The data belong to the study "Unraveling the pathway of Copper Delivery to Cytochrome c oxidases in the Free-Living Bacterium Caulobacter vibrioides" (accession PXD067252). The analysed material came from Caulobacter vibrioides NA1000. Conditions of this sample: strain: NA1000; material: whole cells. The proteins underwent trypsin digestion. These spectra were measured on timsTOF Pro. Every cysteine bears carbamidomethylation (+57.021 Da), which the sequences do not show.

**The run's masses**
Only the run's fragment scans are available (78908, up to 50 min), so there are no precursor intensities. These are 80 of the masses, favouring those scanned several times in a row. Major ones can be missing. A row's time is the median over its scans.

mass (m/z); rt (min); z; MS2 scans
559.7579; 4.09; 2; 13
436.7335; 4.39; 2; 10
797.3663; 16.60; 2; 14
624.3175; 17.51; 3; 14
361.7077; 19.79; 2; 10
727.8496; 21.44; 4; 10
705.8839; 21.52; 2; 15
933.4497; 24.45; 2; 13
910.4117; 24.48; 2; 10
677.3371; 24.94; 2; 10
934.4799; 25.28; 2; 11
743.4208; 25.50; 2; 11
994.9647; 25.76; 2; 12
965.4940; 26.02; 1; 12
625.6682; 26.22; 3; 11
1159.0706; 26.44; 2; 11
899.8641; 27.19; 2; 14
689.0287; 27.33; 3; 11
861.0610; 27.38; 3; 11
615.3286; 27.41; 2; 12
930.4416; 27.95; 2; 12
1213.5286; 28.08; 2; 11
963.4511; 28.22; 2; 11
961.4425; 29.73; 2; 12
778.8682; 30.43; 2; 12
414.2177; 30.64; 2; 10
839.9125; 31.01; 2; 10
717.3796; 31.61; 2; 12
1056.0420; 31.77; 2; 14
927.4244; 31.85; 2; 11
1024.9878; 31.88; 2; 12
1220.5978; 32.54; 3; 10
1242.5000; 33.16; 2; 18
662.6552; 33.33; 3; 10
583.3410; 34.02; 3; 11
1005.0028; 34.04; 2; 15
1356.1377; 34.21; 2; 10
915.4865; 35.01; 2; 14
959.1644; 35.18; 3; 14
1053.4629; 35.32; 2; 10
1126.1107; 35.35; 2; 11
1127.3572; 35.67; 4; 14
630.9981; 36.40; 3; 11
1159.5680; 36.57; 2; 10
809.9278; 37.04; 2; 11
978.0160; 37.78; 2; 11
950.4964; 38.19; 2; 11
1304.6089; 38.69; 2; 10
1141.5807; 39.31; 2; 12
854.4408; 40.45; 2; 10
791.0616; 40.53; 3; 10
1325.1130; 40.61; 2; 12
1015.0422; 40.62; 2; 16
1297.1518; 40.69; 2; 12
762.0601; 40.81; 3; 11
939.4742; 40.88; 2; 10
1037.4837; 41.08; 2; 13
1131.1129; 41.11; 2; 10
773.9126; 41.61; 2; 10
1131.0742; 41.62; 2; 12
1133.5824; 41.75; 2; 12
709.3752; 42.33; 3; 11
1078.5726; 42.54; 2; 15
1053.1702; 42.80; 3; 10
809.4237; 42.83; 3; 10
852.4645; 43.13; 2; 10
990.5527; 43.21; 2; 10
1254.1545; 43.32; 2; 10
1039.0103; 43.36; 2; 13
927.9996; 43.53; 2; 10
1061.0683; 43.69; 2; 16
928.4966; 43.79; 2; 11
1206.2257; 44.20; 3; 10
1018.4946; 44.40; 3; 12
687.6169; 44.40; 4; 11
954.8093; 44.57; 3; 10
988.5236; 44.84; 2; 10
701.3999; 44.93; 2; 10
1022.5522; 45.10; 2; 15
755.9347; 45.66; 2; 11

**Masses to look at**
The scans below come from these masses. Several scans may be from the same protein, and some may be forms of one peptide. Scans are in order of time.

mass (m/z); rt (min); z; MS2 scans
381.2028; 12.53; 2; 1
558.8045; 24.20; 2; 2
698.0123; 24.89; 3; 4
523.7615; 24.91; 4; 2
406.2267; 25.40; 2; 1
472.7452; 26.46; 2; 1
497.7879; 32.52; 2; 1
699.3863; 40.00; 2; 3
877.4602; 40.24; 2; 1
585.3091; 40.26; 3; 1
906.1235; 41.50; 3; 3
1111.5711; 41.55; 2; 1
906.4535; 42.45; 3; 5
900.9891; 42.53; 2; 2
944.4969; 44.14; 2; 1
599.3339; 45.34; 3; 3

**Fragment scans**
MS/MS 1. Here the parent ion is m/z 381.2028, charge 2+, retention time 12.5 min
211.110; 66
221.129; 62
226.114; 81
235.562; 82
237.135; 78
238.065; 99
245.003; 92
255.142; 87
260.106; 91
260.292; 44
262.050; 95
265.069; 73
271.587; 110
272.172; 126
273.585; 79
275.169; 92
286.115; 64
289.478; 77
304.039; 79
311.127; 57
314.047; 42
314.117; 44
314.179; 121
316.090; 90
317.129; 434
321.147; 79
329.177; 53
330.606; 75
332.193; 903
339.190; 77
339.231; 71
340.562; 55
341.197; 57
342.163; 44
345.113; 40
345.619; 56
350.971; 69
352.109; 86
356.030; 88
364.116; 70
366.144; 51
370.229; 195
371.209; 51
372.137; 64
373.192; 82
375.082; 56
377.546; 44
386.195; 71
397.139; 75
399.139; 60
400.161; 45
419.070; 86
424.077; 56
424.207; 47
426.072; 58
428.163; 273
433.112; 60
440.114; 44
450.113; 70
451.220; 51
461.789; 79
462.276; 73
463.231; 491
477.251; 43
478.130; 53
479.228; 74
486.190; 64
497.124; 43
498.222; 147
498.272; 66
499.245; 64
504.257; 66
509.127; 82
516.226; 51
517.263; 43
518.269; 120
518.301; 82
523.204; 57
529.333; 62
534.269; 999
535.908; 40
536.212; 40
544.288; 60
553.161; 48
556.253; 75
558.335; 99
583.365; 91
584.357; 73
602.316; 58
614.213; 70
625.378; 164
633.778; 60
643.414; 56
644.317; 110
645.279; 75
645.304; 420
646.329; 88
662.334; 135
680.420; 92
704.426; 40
Ions assigned:
mz,ion
275.169,y3 +GAK
332.193,y4 +G
463.231,y5 +M
534.269,y6 +A
662.334,y7 +Q
314.179,y4-H2O
645.304,y7-NH3
211.110,b2-NH3
260.106,int AMG
317.129,int AMGG
Likeliest peptide: VQAMGGAK - very strong
Source protein: methylmalonate-semialdehyde dehydrogenase (CoA acylating) (CCNA_02357, A0A0H3CA89)

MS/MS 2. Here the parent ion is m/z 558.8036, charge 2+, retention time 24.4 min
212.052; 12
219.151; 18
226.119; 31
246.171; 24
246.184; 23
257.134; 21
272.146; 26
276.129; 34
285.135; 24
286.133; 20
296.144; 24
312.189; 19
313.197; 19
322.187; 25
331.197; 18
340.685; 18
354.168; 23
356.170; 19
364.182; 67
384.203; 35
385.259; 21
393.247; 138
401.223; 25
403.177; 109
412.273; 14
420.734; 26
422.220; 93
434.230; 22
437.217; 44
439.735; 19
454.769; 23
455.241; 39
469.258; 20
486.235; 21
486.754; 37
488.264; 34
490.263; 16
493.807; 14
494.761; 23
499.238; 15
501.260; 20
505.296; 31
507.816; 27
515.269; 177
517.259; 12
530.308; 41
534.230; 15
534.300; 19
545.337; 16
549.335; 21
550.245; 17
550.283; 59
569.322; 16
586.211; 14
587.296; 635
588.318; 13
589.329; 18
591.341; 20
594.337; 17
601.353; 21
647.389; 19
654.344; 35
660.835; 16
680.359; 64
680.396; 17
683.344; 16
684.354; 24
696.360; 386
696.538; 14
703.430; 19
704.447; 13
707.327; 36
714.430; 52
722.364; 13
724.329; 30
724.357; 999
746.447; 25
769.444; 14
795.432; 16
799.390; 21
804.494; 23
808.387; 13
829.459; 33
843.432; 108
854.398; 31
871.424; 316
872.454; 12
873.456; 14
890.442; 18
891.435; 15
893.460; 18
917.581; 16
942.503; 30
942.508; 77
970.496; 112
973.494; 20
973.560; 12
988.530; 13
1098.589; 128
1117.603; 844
Ions assigned:
mz,ion
246.184,y2 +VK
393.247,y3 +F
530.308,y4 +H
601.353,y5 +A
714.430,y6 +I
829.459,y7 +D
403.177,b3 +MRD
587.296,b5 +IA
724.357,b6 +H
871.424,b7 +F
970.496,b8 +V
499.238,b4-NH3
707.327,b6-NH3
354.168,b6-NH3^2+
854.398,b7-NH3
696.360,a6
843.432,a7
942.503,a8
550.283,precursor-NH3^2+
285.135,int HF
322.187,int IAH
356.170,int AHF
384.203,int HFV
437.217,int DIAH
455.241,int AHFV
469.258,int IAHF
Likeliest peptide: MRDIAHFVK - very strong
Source protein: methylmalonate-semialdehyde dehydrogenase (CoA acylating) (CCNA_02357, A0A0H3CA89)

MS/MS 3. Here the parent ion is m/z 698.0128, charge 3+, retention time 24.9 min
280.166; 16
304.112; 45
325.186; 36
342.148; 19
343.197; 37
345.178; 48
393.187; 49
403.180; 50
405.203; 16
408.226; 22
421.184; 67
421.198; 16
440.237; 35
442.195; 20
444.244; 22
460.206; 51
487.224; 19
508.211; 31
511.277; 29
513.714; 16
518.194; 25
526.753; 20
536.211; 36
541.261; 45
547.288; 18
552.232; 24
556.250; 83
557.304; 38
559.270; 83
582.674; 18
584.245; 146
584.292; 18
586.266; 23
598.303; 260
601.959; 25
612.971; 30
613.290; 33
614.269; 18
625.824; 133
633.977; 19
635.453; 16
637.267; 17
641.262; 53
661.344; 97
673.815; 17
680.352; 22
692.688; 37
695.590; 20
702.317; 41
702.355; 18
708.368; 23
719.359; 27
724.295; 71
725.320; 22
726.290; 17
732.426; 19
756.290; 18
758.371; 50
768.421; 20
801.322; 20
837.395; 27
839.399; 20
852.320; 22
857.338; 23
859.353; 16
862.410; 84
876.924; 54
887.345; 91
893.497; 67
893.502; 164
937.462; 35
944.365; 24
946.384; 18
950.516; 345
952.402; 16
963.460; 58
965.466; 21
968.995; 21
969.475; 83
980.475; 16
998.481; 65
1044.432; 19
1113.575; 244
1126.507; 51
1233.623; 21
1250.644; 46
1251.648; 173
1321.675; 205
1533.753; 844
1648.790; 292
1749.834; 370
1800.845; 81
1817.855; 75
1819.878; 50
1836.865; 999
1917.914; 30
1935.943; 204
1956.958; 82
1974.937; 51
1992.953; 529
Ions assigned:
mz,ion
440.237,y3 +QHR
511.277,y4 +A
598.303,y5 +S
893.497,y8 +PVV
950.516,y9 +G
1113.575,y10 +Y
557.304,y10^2+
1250.644,y11 +H
625.824,y11^2+
1321.675,y12 +A
661.344,y12^2+
1533.753,y14 +PD
1648.790,y15 +D
1749.834,y16 +T
1836.865,y17 +S
1935.943,y18 +V
1992.953,y19 +G
343.197,b4
444.244,b5 +T
559.270,b6 +D
1917.914,b19
680.352,y6-NH3
1233.623,y11-NH3
758.371,y14-H2O^2+
1974.937,y19-H2O
325.186,b4-H2O
541.261,b6-H2O
304.112,int STD
345.178,int GVST
403.180,int VSTD
421.184,int PDAH
584.245,int PDAHY
Likeliest peptide: VGVSTDPDAHYGPVVSAQHR - very strong
Source protein: methylmalonate-semialdehyde dehydrogenase (CoA acylating) (CCNA_02357, A0A0H3CA89)

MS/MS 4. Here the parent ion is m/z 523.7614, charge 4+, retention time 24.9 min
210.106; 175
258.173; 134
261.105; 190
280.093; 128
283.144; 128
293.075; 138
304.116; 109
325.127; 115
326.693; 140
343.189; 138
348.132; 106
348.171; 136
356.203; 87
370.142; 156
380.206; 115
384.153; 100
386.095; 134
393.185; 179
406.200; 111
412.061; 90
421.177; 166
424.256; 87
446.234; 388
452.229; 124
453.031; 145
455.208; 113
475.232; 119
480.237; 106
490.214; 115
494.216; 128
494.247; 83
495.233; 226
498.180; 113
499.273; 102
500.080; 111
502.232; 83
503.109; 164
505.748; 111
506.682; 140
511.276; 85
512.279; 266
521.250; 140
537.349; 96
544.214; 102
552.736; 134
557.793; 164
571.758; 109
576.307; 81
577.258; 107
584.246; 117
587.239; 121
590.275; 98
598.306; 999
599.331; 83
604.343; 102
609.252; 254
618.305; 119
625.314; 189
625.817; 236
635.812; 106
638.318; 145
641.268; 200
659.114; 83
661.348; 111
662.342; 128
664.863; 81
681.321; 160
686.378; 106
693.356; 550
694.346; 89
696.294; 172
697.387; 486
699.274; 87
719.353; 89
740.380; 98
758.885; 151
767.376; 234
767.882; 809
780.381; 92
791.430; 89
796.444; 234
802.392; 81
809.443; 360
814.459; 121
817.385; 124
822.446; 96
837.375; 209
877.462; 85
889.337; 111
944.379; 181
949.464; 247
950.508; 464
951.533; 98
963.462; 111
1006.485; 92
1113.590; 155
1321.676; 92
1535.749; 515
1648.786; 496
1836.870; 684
Same neutral mass as scan 3, in a different charge state and at about the same time. Recurring here: that scan's y5, y9, y10, y11^2+, y12, y12^2+, y15 and y17.
Ions assigned:
mz,ion
511.276,y4
598.306,y5 +S
697.387,y6 +V
796.444,y7 +V
950.508,y9 +GP
1113.590,y10 +Y
625.817,y11^2+ +H
1321.676,y12 +A
661.348,y12^2+
767.376,y14^2+ +PD
1648.786,y15 +D
1836.870,y17 +ST
571.758,b11^2+
494.247,y4-NH3
638.318,b7-H2O
304.116,int STD
455.208,int HYGP
584.246,int PDAHY
641.268,int PDAHYG
Likeliest peptide: VGVSTDPDAHYGPVVSAQHR - very strong
Source protein: methylmalonate-semialdehyde dehydrogenase (CoA acylating) (CCNA_02357, A0A0H3CA89)

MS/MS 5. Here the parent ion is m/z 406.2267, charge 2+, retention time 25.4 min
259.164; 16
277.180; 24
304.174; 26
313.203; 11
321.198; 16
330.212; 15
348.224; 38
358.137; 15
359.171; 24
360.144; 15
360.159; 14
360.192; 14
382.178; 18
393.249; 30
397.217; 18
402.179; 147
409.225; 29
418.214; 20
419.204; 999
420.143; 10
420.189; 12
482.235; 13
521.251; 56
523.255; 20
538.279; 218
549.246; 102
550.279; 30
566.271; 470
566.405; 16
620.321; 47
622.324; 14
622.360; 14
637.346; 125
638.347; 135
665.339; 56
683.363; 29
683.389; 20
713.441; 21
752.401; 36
Relative to scan 2, this peptide measures about 305.15 Da lighter. The peaks in common include scan 2's y3. Moved by the same mass: that scan's b6 to 419.204 (b4 here), b7 to 566.271 (b5 here), b8 to 665.339 (b6 here).
Ions assigned:
mz,ion
393.249,y3 +FVK
419.204,b4
566.271,b5 +F
665.339,b6 +V
538.279,a5
637.346,a6
397.217,precursor-H2O^2+
Likeliest peptide: D[Dehydrated]IAHFVK - weak
Source protein: methylmalonate-semialdehyde dehydrogenase (CoA acylating) (CCNA_02357, A0A0H3CA89), if the peptide is right

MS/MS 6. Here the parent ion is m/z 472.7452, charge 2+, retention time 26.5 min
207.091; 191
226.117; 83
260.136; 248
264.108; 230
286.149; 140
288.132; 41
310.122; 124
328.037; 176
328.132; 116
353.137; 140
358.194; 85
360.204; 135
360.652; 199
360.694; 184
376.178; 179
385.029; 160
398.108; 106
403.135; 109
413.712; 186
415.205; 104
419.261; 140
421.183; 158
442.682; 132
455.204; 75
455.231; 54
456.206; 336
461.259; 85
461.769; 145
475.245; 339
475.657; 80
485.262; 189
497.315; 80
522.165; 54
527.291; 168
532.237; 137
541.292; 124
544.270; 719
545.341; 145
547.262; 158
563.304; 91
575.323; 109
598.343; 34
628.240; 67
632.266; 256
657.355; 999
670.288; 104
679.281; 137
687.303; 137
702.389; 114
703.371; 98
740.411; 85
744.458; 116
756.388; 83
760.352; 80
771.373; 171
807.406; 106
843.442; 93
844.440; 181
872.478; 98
Ions assigned:
mz,ion
376.178,y3 +NDK
544.270,y5 +AP
657.355,y6 +L
843.442,y7 +W
288.132,b2 +TW
456.206,y4-NH3
413.712,y7-NH3^2+
260.136,a2
Likeliest peptide: TWLAPNDK - very strong
Source protein: Cell division protein ZapE (zapE, A0A0H3CC45)

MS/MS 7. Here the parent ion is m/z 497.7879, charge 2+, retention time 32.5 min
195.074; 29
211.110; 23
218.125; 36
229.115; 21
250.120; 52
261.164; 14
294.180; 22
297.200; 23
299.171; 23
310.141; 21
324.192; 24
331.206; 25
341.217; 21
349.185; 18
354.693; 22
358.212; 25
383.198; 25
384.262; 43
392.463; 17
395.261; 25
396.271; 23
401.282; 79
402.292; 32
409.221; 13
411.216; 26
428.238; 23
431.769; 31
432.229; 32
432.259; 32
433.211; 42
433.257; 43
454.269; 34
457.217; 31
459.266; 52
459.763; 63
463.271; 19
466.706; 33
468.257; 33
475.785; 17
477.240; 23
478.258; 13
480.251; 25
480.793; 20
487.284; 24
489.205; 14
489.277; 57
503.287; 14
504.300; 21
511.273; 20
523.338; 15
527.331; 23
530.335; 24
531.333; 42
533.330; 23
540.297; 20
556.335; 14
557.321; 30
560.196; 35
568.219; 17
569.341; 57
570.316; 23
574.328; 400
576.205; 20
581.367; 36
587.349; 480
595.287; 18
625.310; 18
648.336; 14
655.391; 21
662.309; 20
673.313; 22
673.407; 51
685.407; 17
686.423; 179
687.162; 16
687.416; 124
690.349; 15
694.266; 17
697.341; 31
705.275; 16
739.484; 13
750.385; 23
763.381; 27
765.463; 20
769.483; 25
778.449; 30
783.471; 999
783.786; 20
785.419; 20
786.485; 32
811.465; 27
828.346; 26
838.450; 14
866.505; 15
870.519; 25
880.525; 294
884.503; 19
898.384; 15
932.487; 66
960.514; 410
Ions assigned:
mz,ion
401.282,y3 +LLR
530.335,y4 +E
587.349,y5 +G
294.180,y5^2+
686.423,y6 +V
783.471,y7 +P
880.525,y8 +P
384.262,y3-NH3
569.341,y5-H2O
570.316,y5-NH3
765.463,y7-H2O
431.769,y8-H2O^2+
432.259,y8-NH3^2+
195.074,b2-NH3
690.349,b7-NH3
489.277,precursor-NH3^2+
Likeliest peptide: NPPVGELLR - very strong
Source protein: Hot dog superfamily protein (CCNA_00216, A0A0H3C5E6)

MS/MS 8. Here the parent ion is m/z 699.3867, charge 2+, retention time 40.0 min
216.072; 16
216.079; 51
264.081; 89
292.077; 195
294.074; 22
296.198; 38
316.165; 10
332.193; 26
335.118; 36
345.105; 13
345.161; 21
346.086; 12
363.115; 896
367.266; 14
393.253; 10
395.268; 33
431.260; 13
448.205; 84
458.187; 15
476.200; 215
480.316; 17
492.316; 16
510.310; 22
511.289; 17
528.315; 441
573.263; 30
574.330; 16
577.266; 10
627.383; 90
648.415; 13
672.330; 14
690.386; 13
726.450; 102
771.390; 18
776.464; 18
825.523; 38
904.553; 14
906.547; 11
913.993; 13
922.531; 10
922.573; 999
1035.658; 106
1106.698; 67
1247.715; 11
Ions assigned:
mz,ion
332.193,y3 +GQK
431.260,y4 +V
528.315,y5 +P
627.383,y6 +V
726.450,y7 +V
825.523,y8 +V
922.573,y9 +P
1035.658,y10 +L
1106.698,y11 +A
292.077,b2 +CM
363.115,b3 +A
476.200,b4 +L
672.330,b6 +PV
771.390,b7 +V
511.289,y5-NH3
345.105,b3-H2O
458.187,b4-H2O
264.081,a2
335.118,a3
448.205,a4
690.386,precursor-H2O^2+
296.198,int PVV
395.268,int PVVV
492.316,int PVVVP
Likeliest peptide: CMALPVVVPVGQK - very strong
Source protein: methylmalonate-semialdehyde dehydrogenase (CoA acylating) (CCNA_02357, A0A0H3CA89)

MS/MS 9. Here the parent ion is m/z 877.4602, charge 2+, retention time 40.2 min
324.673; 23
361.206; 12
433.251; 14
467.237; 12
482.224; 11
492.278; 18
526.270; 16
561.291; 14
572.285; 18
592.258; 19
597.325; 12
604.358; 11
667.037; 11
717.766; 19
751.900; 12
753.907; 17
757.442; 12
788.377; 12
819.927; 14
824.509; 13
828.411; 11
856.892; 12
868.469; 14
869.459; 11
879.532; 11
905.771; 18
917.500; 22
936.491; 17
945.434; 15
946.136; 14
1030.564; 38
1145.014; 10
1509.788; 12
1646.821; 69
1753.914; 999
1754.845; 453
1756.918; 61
Ions assigned:
mz,ion
361.206,y3 +DVK
561.291,y5 +EA
917.500,b8
1030.564,b9 +L
597.325,b10^2+ +Y
868.469,precursor-H2O^2+
1753.914,precursor
Likeliest peptide: RFNTLVDALYEADVK - strong
Source protein: Cell division protein ZapE (zapE, A0A0H3CC45)

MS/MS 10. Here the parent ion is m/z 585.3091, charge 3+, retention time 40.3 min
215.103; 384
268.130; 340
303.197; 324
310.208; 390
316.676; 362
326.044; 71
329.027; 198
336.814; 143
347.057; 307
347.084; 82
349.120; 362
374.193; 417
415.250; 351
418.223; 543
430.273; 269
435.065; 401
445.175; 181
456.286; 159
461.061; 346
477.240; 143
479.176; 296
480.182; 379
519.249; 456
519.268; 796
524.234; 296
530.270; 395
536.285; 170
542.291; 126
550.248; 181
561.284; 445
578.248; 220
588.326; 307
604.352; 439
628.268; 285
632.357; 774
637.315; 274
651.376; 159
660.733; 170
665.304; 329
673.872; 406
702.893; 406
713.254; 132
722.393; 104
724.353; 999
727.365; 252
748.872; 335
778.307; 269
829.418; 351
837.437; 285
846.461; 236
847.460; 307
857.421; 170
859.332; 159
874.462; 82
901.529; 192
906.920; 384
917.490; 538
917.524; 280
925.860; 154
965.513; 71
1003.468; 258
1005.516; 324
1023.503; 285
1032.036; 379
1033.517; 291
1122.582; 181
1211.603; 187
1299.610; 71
Ions assigned:
mz,ion
561.284,y5
724.353,y6 +Y
837.437,y7 +L
1023.503,y9 +DA
1122.582,y10 +V
418.223,b3 +RFN
519.268,b4 +T
632.357,b5 +L
316.676,b5^2+
846.461,b7 +VD
917.490,b8 +A
829.418,b7-NH3
588.326,b10-H2O^2+
479.176,int YEAD
Likeliest peptide: RFNTLVDALYEADVK - very strong
Source protein: Cell division protein ZapE (zapE, A0A0H3CC45)

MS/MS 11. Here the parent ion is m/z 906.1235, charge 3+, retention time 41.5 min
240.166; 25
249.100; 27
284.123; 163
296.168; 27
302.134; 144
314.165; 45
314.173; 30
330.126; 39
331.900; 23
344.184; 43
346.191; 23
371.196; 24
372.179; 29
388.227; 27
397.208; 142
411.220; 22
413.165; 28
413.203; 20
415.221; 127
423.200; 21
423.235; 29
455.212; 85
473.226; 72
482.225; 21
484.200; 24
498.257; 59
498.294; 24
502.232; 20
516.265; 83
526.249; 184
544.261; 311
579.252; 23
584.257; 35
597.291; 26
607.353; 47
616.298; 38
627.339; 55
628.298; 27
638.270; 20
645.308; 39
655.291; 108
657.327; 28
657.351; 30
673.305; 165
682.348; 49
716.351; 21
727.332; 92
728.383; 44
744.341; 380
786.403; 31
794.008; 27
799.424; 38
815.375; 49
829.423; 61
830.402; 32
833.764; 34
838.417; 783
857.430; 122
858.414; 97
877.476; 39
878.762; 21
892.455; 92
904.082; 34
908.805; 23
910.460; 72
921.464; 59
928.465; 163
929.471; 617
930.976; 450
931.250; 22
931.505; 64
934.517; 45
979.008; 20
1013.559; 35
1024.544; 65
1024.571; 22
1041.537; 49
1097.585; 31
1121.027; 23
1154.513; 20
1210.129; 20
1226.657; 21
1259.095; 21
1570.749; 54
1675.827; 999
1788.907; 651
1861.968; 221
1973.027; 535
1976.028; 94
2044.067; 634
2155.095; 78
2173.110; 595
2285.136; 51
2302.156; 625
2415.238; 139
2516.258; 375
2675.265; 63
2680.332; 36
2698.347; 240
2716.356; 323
Ions assigned:
mz,ion
423.235,y3 +FTR
607.353,y5 +AI
934.517,y9
1097.585,y10 +Y
1675.827,y15
838.417,y15^2+
1788.907,y16 +L
1973.027,y18 +IA
2044.067,y19 +A
2173.110,y20 +E
2302.156,y21 +E
2415.238,y22 +L
2516.258,y23 +T
302.134,b3 +AET
415.221,b4 +L
544.261,b5 +E
673.305,b6 +E
744.341,b7 +A
857.430,b8 +I
928.465,b9 +A
1041.537,b10 +L
829.423,y15-H2O^2+
921.464,y17-H2O^2+
2155.095,y20-H2O
2285.136,y21-NH3
284.123,b3-H2O
397.208,b4-H2O
526.249,b5-H2O
655.291,b6-H2O
910.460,b9-H2O
516.265,a5
645.308,a6
716.351,a7
1013.559,a10
2716.356,precursor
314.173,int EAI
344.184,int ETL
372.179,int LEE
473.226,int ETLE
579.252,int PSEHQ
Likeliest peptide: AETLEEAIALPSEHQYGNGVAIFTR - very strong
Source protein: methylmalonate-semialdehyde dehydrogenase (CoA acylating) (CCNA_02357, A0A0H3CA89)

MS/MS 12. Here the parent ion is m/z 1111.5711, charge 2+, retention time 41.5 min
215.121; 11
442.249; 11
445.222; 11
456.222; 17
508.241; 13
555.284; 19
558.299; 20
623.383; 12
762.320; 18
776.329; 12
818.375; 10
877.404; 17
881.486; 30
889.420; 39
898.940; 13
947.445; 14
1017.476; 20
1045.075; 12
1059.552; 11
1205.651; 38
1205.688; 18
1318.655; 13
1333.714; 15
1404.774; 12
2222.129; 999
Ions assigned:
mz,ion
456.222,y4
555.284,y5 +V
881.486,y8 +LNV
1205.651,y12
1333.714,y14 +GA
1404.774,y15 +A
558.299,b5
818.375,b7 +ME
889.420,b8 +A
1017.476,b10 +GA
2222.129,precursor
Likeliest peptide: LAELMMEAGAPAGVLNVVHGDK - strong
Source protein: methylmalonate-semialdehyde dehydrogenase (CoA acylating) (CCNA_02357, A0A0H3CA89)

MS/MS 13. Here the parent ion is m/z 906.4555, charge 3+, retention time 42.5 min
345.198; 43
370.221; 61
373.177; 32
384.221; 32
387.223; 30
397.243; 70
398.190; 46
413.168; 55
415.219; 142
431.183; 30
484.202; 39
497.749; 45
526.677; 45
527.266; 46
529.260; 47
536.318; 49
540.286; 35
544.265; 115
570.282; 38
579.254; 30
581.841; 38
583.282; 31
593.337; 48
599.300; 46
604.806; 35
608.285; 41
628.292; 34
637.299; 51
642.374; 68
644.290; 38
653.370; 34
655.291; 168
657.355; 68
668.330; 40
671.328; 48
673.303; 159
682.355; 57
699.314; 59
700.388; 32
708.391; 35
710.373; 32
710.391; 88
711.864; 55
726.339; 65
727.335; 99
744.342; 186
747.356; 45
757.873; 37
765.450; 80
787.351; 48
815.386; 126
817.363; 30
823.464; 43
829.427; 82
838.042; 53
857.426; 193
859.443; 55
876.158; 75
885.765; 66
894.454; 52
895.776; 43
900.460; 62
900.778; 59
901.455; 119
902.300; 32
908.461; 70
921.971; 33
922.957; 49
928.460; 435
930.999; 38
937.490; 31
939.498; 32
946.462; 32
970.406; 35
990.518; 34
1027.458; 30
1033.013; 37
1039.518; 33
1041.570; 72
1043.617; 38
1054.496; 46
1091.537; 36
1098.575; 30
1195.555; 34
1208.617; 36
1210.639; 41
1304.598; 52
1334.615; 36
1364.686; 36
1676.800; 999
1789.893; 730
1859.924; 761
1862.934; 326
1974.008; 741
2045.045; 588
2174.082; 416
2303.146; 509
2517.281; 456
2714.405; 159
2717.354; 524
Against scan 11, the neutral mass is about 1.00 Da heavier. The peaks in common include scan 11's b4, b5, b6, b7, b8 and b9. Moved by the same mass: that scan's y10 to 1098.575, y15 to 1676.800, y16 to 1789.893, y18 to 1974.008, y19 to 2045.045.
Ions assigned:
mz,ion
536.318,y4
1098.575,y10
1676.800,y15
1789.893,y16 +L
1974.008,y18 +IA
2045.045,y19 +A
2174.082,y20 +E
2303.146,y21 +E
1208.617,y22^2+ +L
2517.281,y23 +T
415.219,b4
544.265,b5 +E
673.303,b6 +E
744.342,b7 +A
857.426,b8 +I
928.460,b9 +A
1091.537,b21^2+
345.198,y6-NH3^2+
604.806,y11-H2O^2+
921.971,y17-H2O^2+
655.291,b6-H2O
726.339,b7-H2O
387.223,a4
829.427,a8
900.460,precursor-H2O^3+
900.778,precursor-NH3^3+
2717.354,precursor
579.254,int PSEHQ
Likeliest peptide: AETLEEAIALPSEHQYGN[Deamidated]GVAIFTR - moderate
Source protein: methylmalonate-semialdehyde dehydrogenase (CoA acylating) (CCNA_02357, A0A0H3CA89), if the peptide is right

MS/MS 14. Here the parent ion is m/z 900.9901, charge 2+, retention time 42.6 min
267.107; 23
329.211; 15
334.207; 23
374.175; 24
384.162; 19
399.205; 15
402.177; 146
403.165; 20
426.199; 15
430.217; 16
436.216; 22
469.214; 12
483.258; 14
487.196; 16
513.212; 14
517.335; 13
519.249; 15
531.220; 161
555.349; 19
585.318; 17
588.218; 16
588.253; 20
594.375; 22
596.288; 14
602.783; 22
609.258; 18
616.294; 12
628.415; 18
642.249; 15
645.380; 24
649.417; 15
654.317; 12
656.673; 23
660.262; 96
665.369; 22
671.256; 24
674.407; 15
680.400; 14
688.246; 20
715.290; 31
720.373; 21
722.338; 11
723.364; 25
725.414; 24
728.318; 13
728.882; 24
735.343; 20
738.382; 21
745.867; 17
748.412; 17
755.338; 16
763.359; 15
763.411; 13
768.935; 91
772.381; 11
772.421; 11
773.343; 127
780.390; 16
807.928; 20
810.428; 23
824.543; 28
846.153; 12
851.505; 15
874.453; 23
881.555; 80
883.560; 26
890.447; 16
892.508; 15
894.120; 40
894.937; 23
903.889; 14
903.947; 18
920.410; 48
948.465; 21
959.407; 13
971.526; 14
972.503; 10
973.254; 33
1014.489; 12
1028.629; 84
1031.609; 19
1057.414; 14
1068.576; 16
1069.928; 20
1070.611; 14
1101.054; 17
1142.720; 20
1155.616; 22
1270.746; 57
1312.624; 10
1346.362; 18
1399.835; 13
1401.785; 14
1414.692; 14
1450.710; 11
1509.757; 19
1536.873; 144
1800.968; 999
Ions assigned:
mz,ion
628.415,y5
824.543,y7 +PV
881.555,y8 +G
1028.629,y9 +F
1270.746,y11 +EI
1536.873,y13 +HE
768.935,y13^2+
402.177,b3 +TYH
531.220,b4 +E
660.262,b5 +E
773.343,b6 +I
920.410,b7 +F
1414.692,b12
384.162,b3-H2O
513.212,b4-H2O
642.249,b5-H2O
755.338,b6-H2O
959.407,b8-H2O
1509.757,b13-H2O
1800.968,precursor
Likeliest peptide: TYHEEIFGPVLQIVR - very strong
Source protein: methylmalonate-semialdehyde dehydrogenase (CoA acylating) (CCNA_02357, A0A0H3CA89)

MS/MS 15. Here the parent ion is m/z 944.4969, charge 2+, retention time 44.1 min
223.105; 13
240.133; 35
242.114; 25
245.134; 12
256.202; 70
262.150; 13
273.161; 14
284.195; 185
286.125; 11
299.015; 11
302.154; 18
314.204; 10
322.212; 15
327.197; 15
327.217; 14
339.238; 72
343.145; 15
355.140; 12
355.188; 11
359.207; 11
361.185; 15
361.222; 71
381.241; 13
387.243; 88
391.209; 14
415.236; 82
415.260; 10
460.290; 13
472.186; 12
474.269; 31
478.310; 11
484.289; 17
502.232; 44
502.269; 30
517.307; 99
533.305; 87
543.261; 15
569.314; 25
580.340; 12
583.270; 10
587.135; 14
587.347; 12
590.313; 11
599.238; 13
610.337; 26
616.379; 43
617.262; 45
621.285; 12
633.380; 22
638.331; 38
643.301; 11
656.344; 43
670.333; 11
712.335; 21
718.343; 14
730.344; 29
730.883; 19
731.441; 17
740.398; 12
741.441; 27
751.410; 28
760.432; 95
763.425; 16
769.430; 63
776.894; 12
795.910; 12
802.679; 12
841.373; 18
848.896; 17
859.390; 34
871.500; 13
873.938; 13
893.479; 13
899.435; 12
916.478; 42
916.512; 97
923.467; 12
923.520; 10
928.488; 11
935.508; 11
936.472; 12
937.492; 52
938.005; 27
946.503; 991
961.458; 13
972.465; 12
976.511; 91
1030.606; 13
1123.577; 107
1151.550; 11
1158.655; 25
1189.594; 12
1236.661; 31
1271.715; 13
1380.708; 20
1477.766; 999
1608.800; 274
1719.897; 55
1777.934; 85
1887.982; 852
Ions assigned:
mz,ion
533.305,y5
731.441,y7 +VV
916.512,y9 +GQ
1158.655,y11 +EI
1271.715,y12 +I
751.410,y14^2+ +DD
1719.897,y16 +AF
240.133,b3 +PAA
502.232,b5 +FD
617.262,b6 +D
730.344,b7 +I
859.390,b8 +E
972.465,b9 +I
599.238,b6-H2O
712.335,b7-H2O
841.373,b8-H2O
1887.982,precursor
Likeliest peptide: PAAFDDIEIGQVVSLGTR - strong
Source protein: Hot dog superfamily protein (CCNA_00216, A0A0H3C5E6)

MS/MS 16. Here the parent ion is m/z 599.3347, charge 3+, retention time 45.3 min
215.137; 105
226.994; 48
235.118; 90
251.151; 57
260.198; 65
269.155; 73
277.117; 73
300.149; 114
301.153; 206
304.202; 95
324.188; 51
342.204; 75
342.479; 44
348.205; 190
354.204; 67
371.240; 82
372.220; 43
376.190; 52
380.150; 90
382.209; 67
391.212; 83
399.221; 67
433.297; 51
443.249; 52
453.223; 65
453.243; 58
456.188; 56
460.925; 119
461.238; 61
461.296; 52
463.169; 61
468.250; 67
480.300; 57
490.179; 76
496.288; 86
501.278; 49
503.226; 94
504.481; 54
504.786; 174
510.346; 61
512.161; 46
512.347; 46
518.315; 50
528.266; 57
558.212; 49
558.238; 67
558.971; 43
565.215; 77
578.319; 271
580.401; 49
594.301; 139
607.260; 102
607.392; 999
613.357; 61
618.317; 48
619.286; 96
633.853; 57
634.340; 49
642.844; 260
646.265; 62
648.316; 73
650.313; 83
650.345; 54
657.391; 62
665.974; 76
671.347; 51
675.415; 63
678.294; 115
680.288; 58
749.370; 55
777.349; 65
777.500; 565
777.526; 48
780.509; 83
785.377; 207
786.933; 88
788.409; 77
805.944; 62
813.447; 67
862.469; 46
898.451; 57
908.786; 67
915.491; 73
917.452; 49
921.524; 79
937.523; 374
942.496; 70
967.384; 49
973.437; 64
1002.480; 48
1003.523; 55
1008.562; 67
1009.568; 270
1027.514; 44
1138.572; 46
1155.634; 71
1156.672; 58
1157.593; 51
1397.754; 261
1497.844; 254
Ions assigned:
mz,ion
260.198,y2 +LK
510.346,y4 +HI
607.392,y5 +P
304.202,y5^2+
777.500,y7 +GI
937.523,y8 +C
1008.562,y9 +A
504.786,y9^2+
1155.634,y10 +F
578.319,y10^2+
642.844,y11^2+ +E
1397.754,y12 +I
813.447,y14^2+ +EV
399.221,b4
788.409,b7 +IEF
634.340,y11-NH3^2+
342.204,int LEV
348.205,int IPH
461.238,int IEFA
Likeliest peptide: GLEVIEFACGIPHILK - very strong
Source protein: methylmalonate-semialdehyde dehydrogenase (CoA acylating) (CCNA_02357, A0A0H3CA89)

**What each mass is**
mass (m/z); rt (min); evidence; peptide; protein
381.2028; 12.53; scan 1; VQAMGGAK; methylmalonate-semialdehyde dehydrogenase (CoA acylating) (A0A0H3CA89)
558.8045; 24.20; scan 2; MRDIAHFVK; methylmalonate-semialdehyde dehydrogenase (CoA acylating) (A0A0H3CA89)
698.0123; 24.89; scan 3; VGVSTDPDAHYGPVVSAQHR; methylmalonate-semialdehyde dehydrogenase (CoA acylating) (A0A0H3CA89)
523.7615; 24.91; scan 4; VGVSTDPDAHYGPVVSAQHR; methylmalonate-semialdehyde dehydrogenase (CoA acylating) (A0A0H3CA89)
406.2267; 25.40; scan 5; D[Dehydrated]IAHFVK (uncertain); methylmalonate-semialdehyde dehydrogenase (CoA acylating) (A0A0H3CA89), if the peptide is right
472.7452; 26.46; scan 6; TWLAPNDK; zapE
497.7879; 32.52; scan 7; NPPVGELLR; Hot dog superfamily protein (A0A0H3C5E6)
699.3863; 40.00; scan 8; CMALPVVVPVGQK; methylmalonate-semialdehyde dehydrogenase (CoA acylating) (A0A0H3CA89)
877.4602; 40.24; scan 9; RFNTLVDALYEADVK; zapE
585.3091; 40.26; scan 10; RFNTLVDALYEADVK; zapE
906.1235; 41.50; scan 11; AETLEEAIALPSEHQYGNGVAIFTR; methylmalonate-semialdehyde dehydrogenase (CoA acylating) (A0A0H3CA89)
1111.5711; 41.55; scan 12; LAELMMEAGAPAGVLNVVHGDK; methylmalonate-semialdehyde dehydrogenase (CoA acylating) (A0A0H3CA89)
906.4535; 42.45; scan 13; AETLEEAIALPSEHQYGN[Deamidated]GVAIFTR (uncertain); methylmalonate-semialdehyde dehydrogenase (CoA acylating) (A0A0H3CA89), if the peptide is right
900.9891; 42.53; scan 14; TYHEEIFGPVLQIVR; methylmalonate-semialdehyde dehydrogenase (CoA acylating) (A0A0H3CA89)
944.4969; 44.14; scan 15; PAAFDDIEIGQVVSLGTR; Hot dog superfamily protein (A0A0H3C5E6)
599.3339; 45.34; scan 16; GLEVIEFACGIPHILK; methylmalonate-semialdehyde dehydrogenase (CoA acylating) (A0A0H3CA89)

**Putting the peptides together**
- Scans 1, 2, 3, 4, 8, 11, 12, 14 and 16: 8 peptides of methylmalonate-semialdehyde dehydrogenase (CoA acylating) (CCNA_02357, A0A0H3CA89). These scans cover residues 1-9, 105-120, 185-206, 244-251, 281-293, 311-330 and 379-418 of its 498 residues. Scans 5 and 13 may belong here too.
- Scans 6, 9 and 10: 2 peptides of Cell division protein ZapE (zapE, A0A0H3CC45). These scans cover residues 222-229 and 315-329 of its 372 residues.
- Scans 7 and 15: 2 peptides of Hot dog superfamily protein (CCNA_00216, A0A0H3C5E6). These scans cover residues 2-19 and 79-87 of its 130 residues.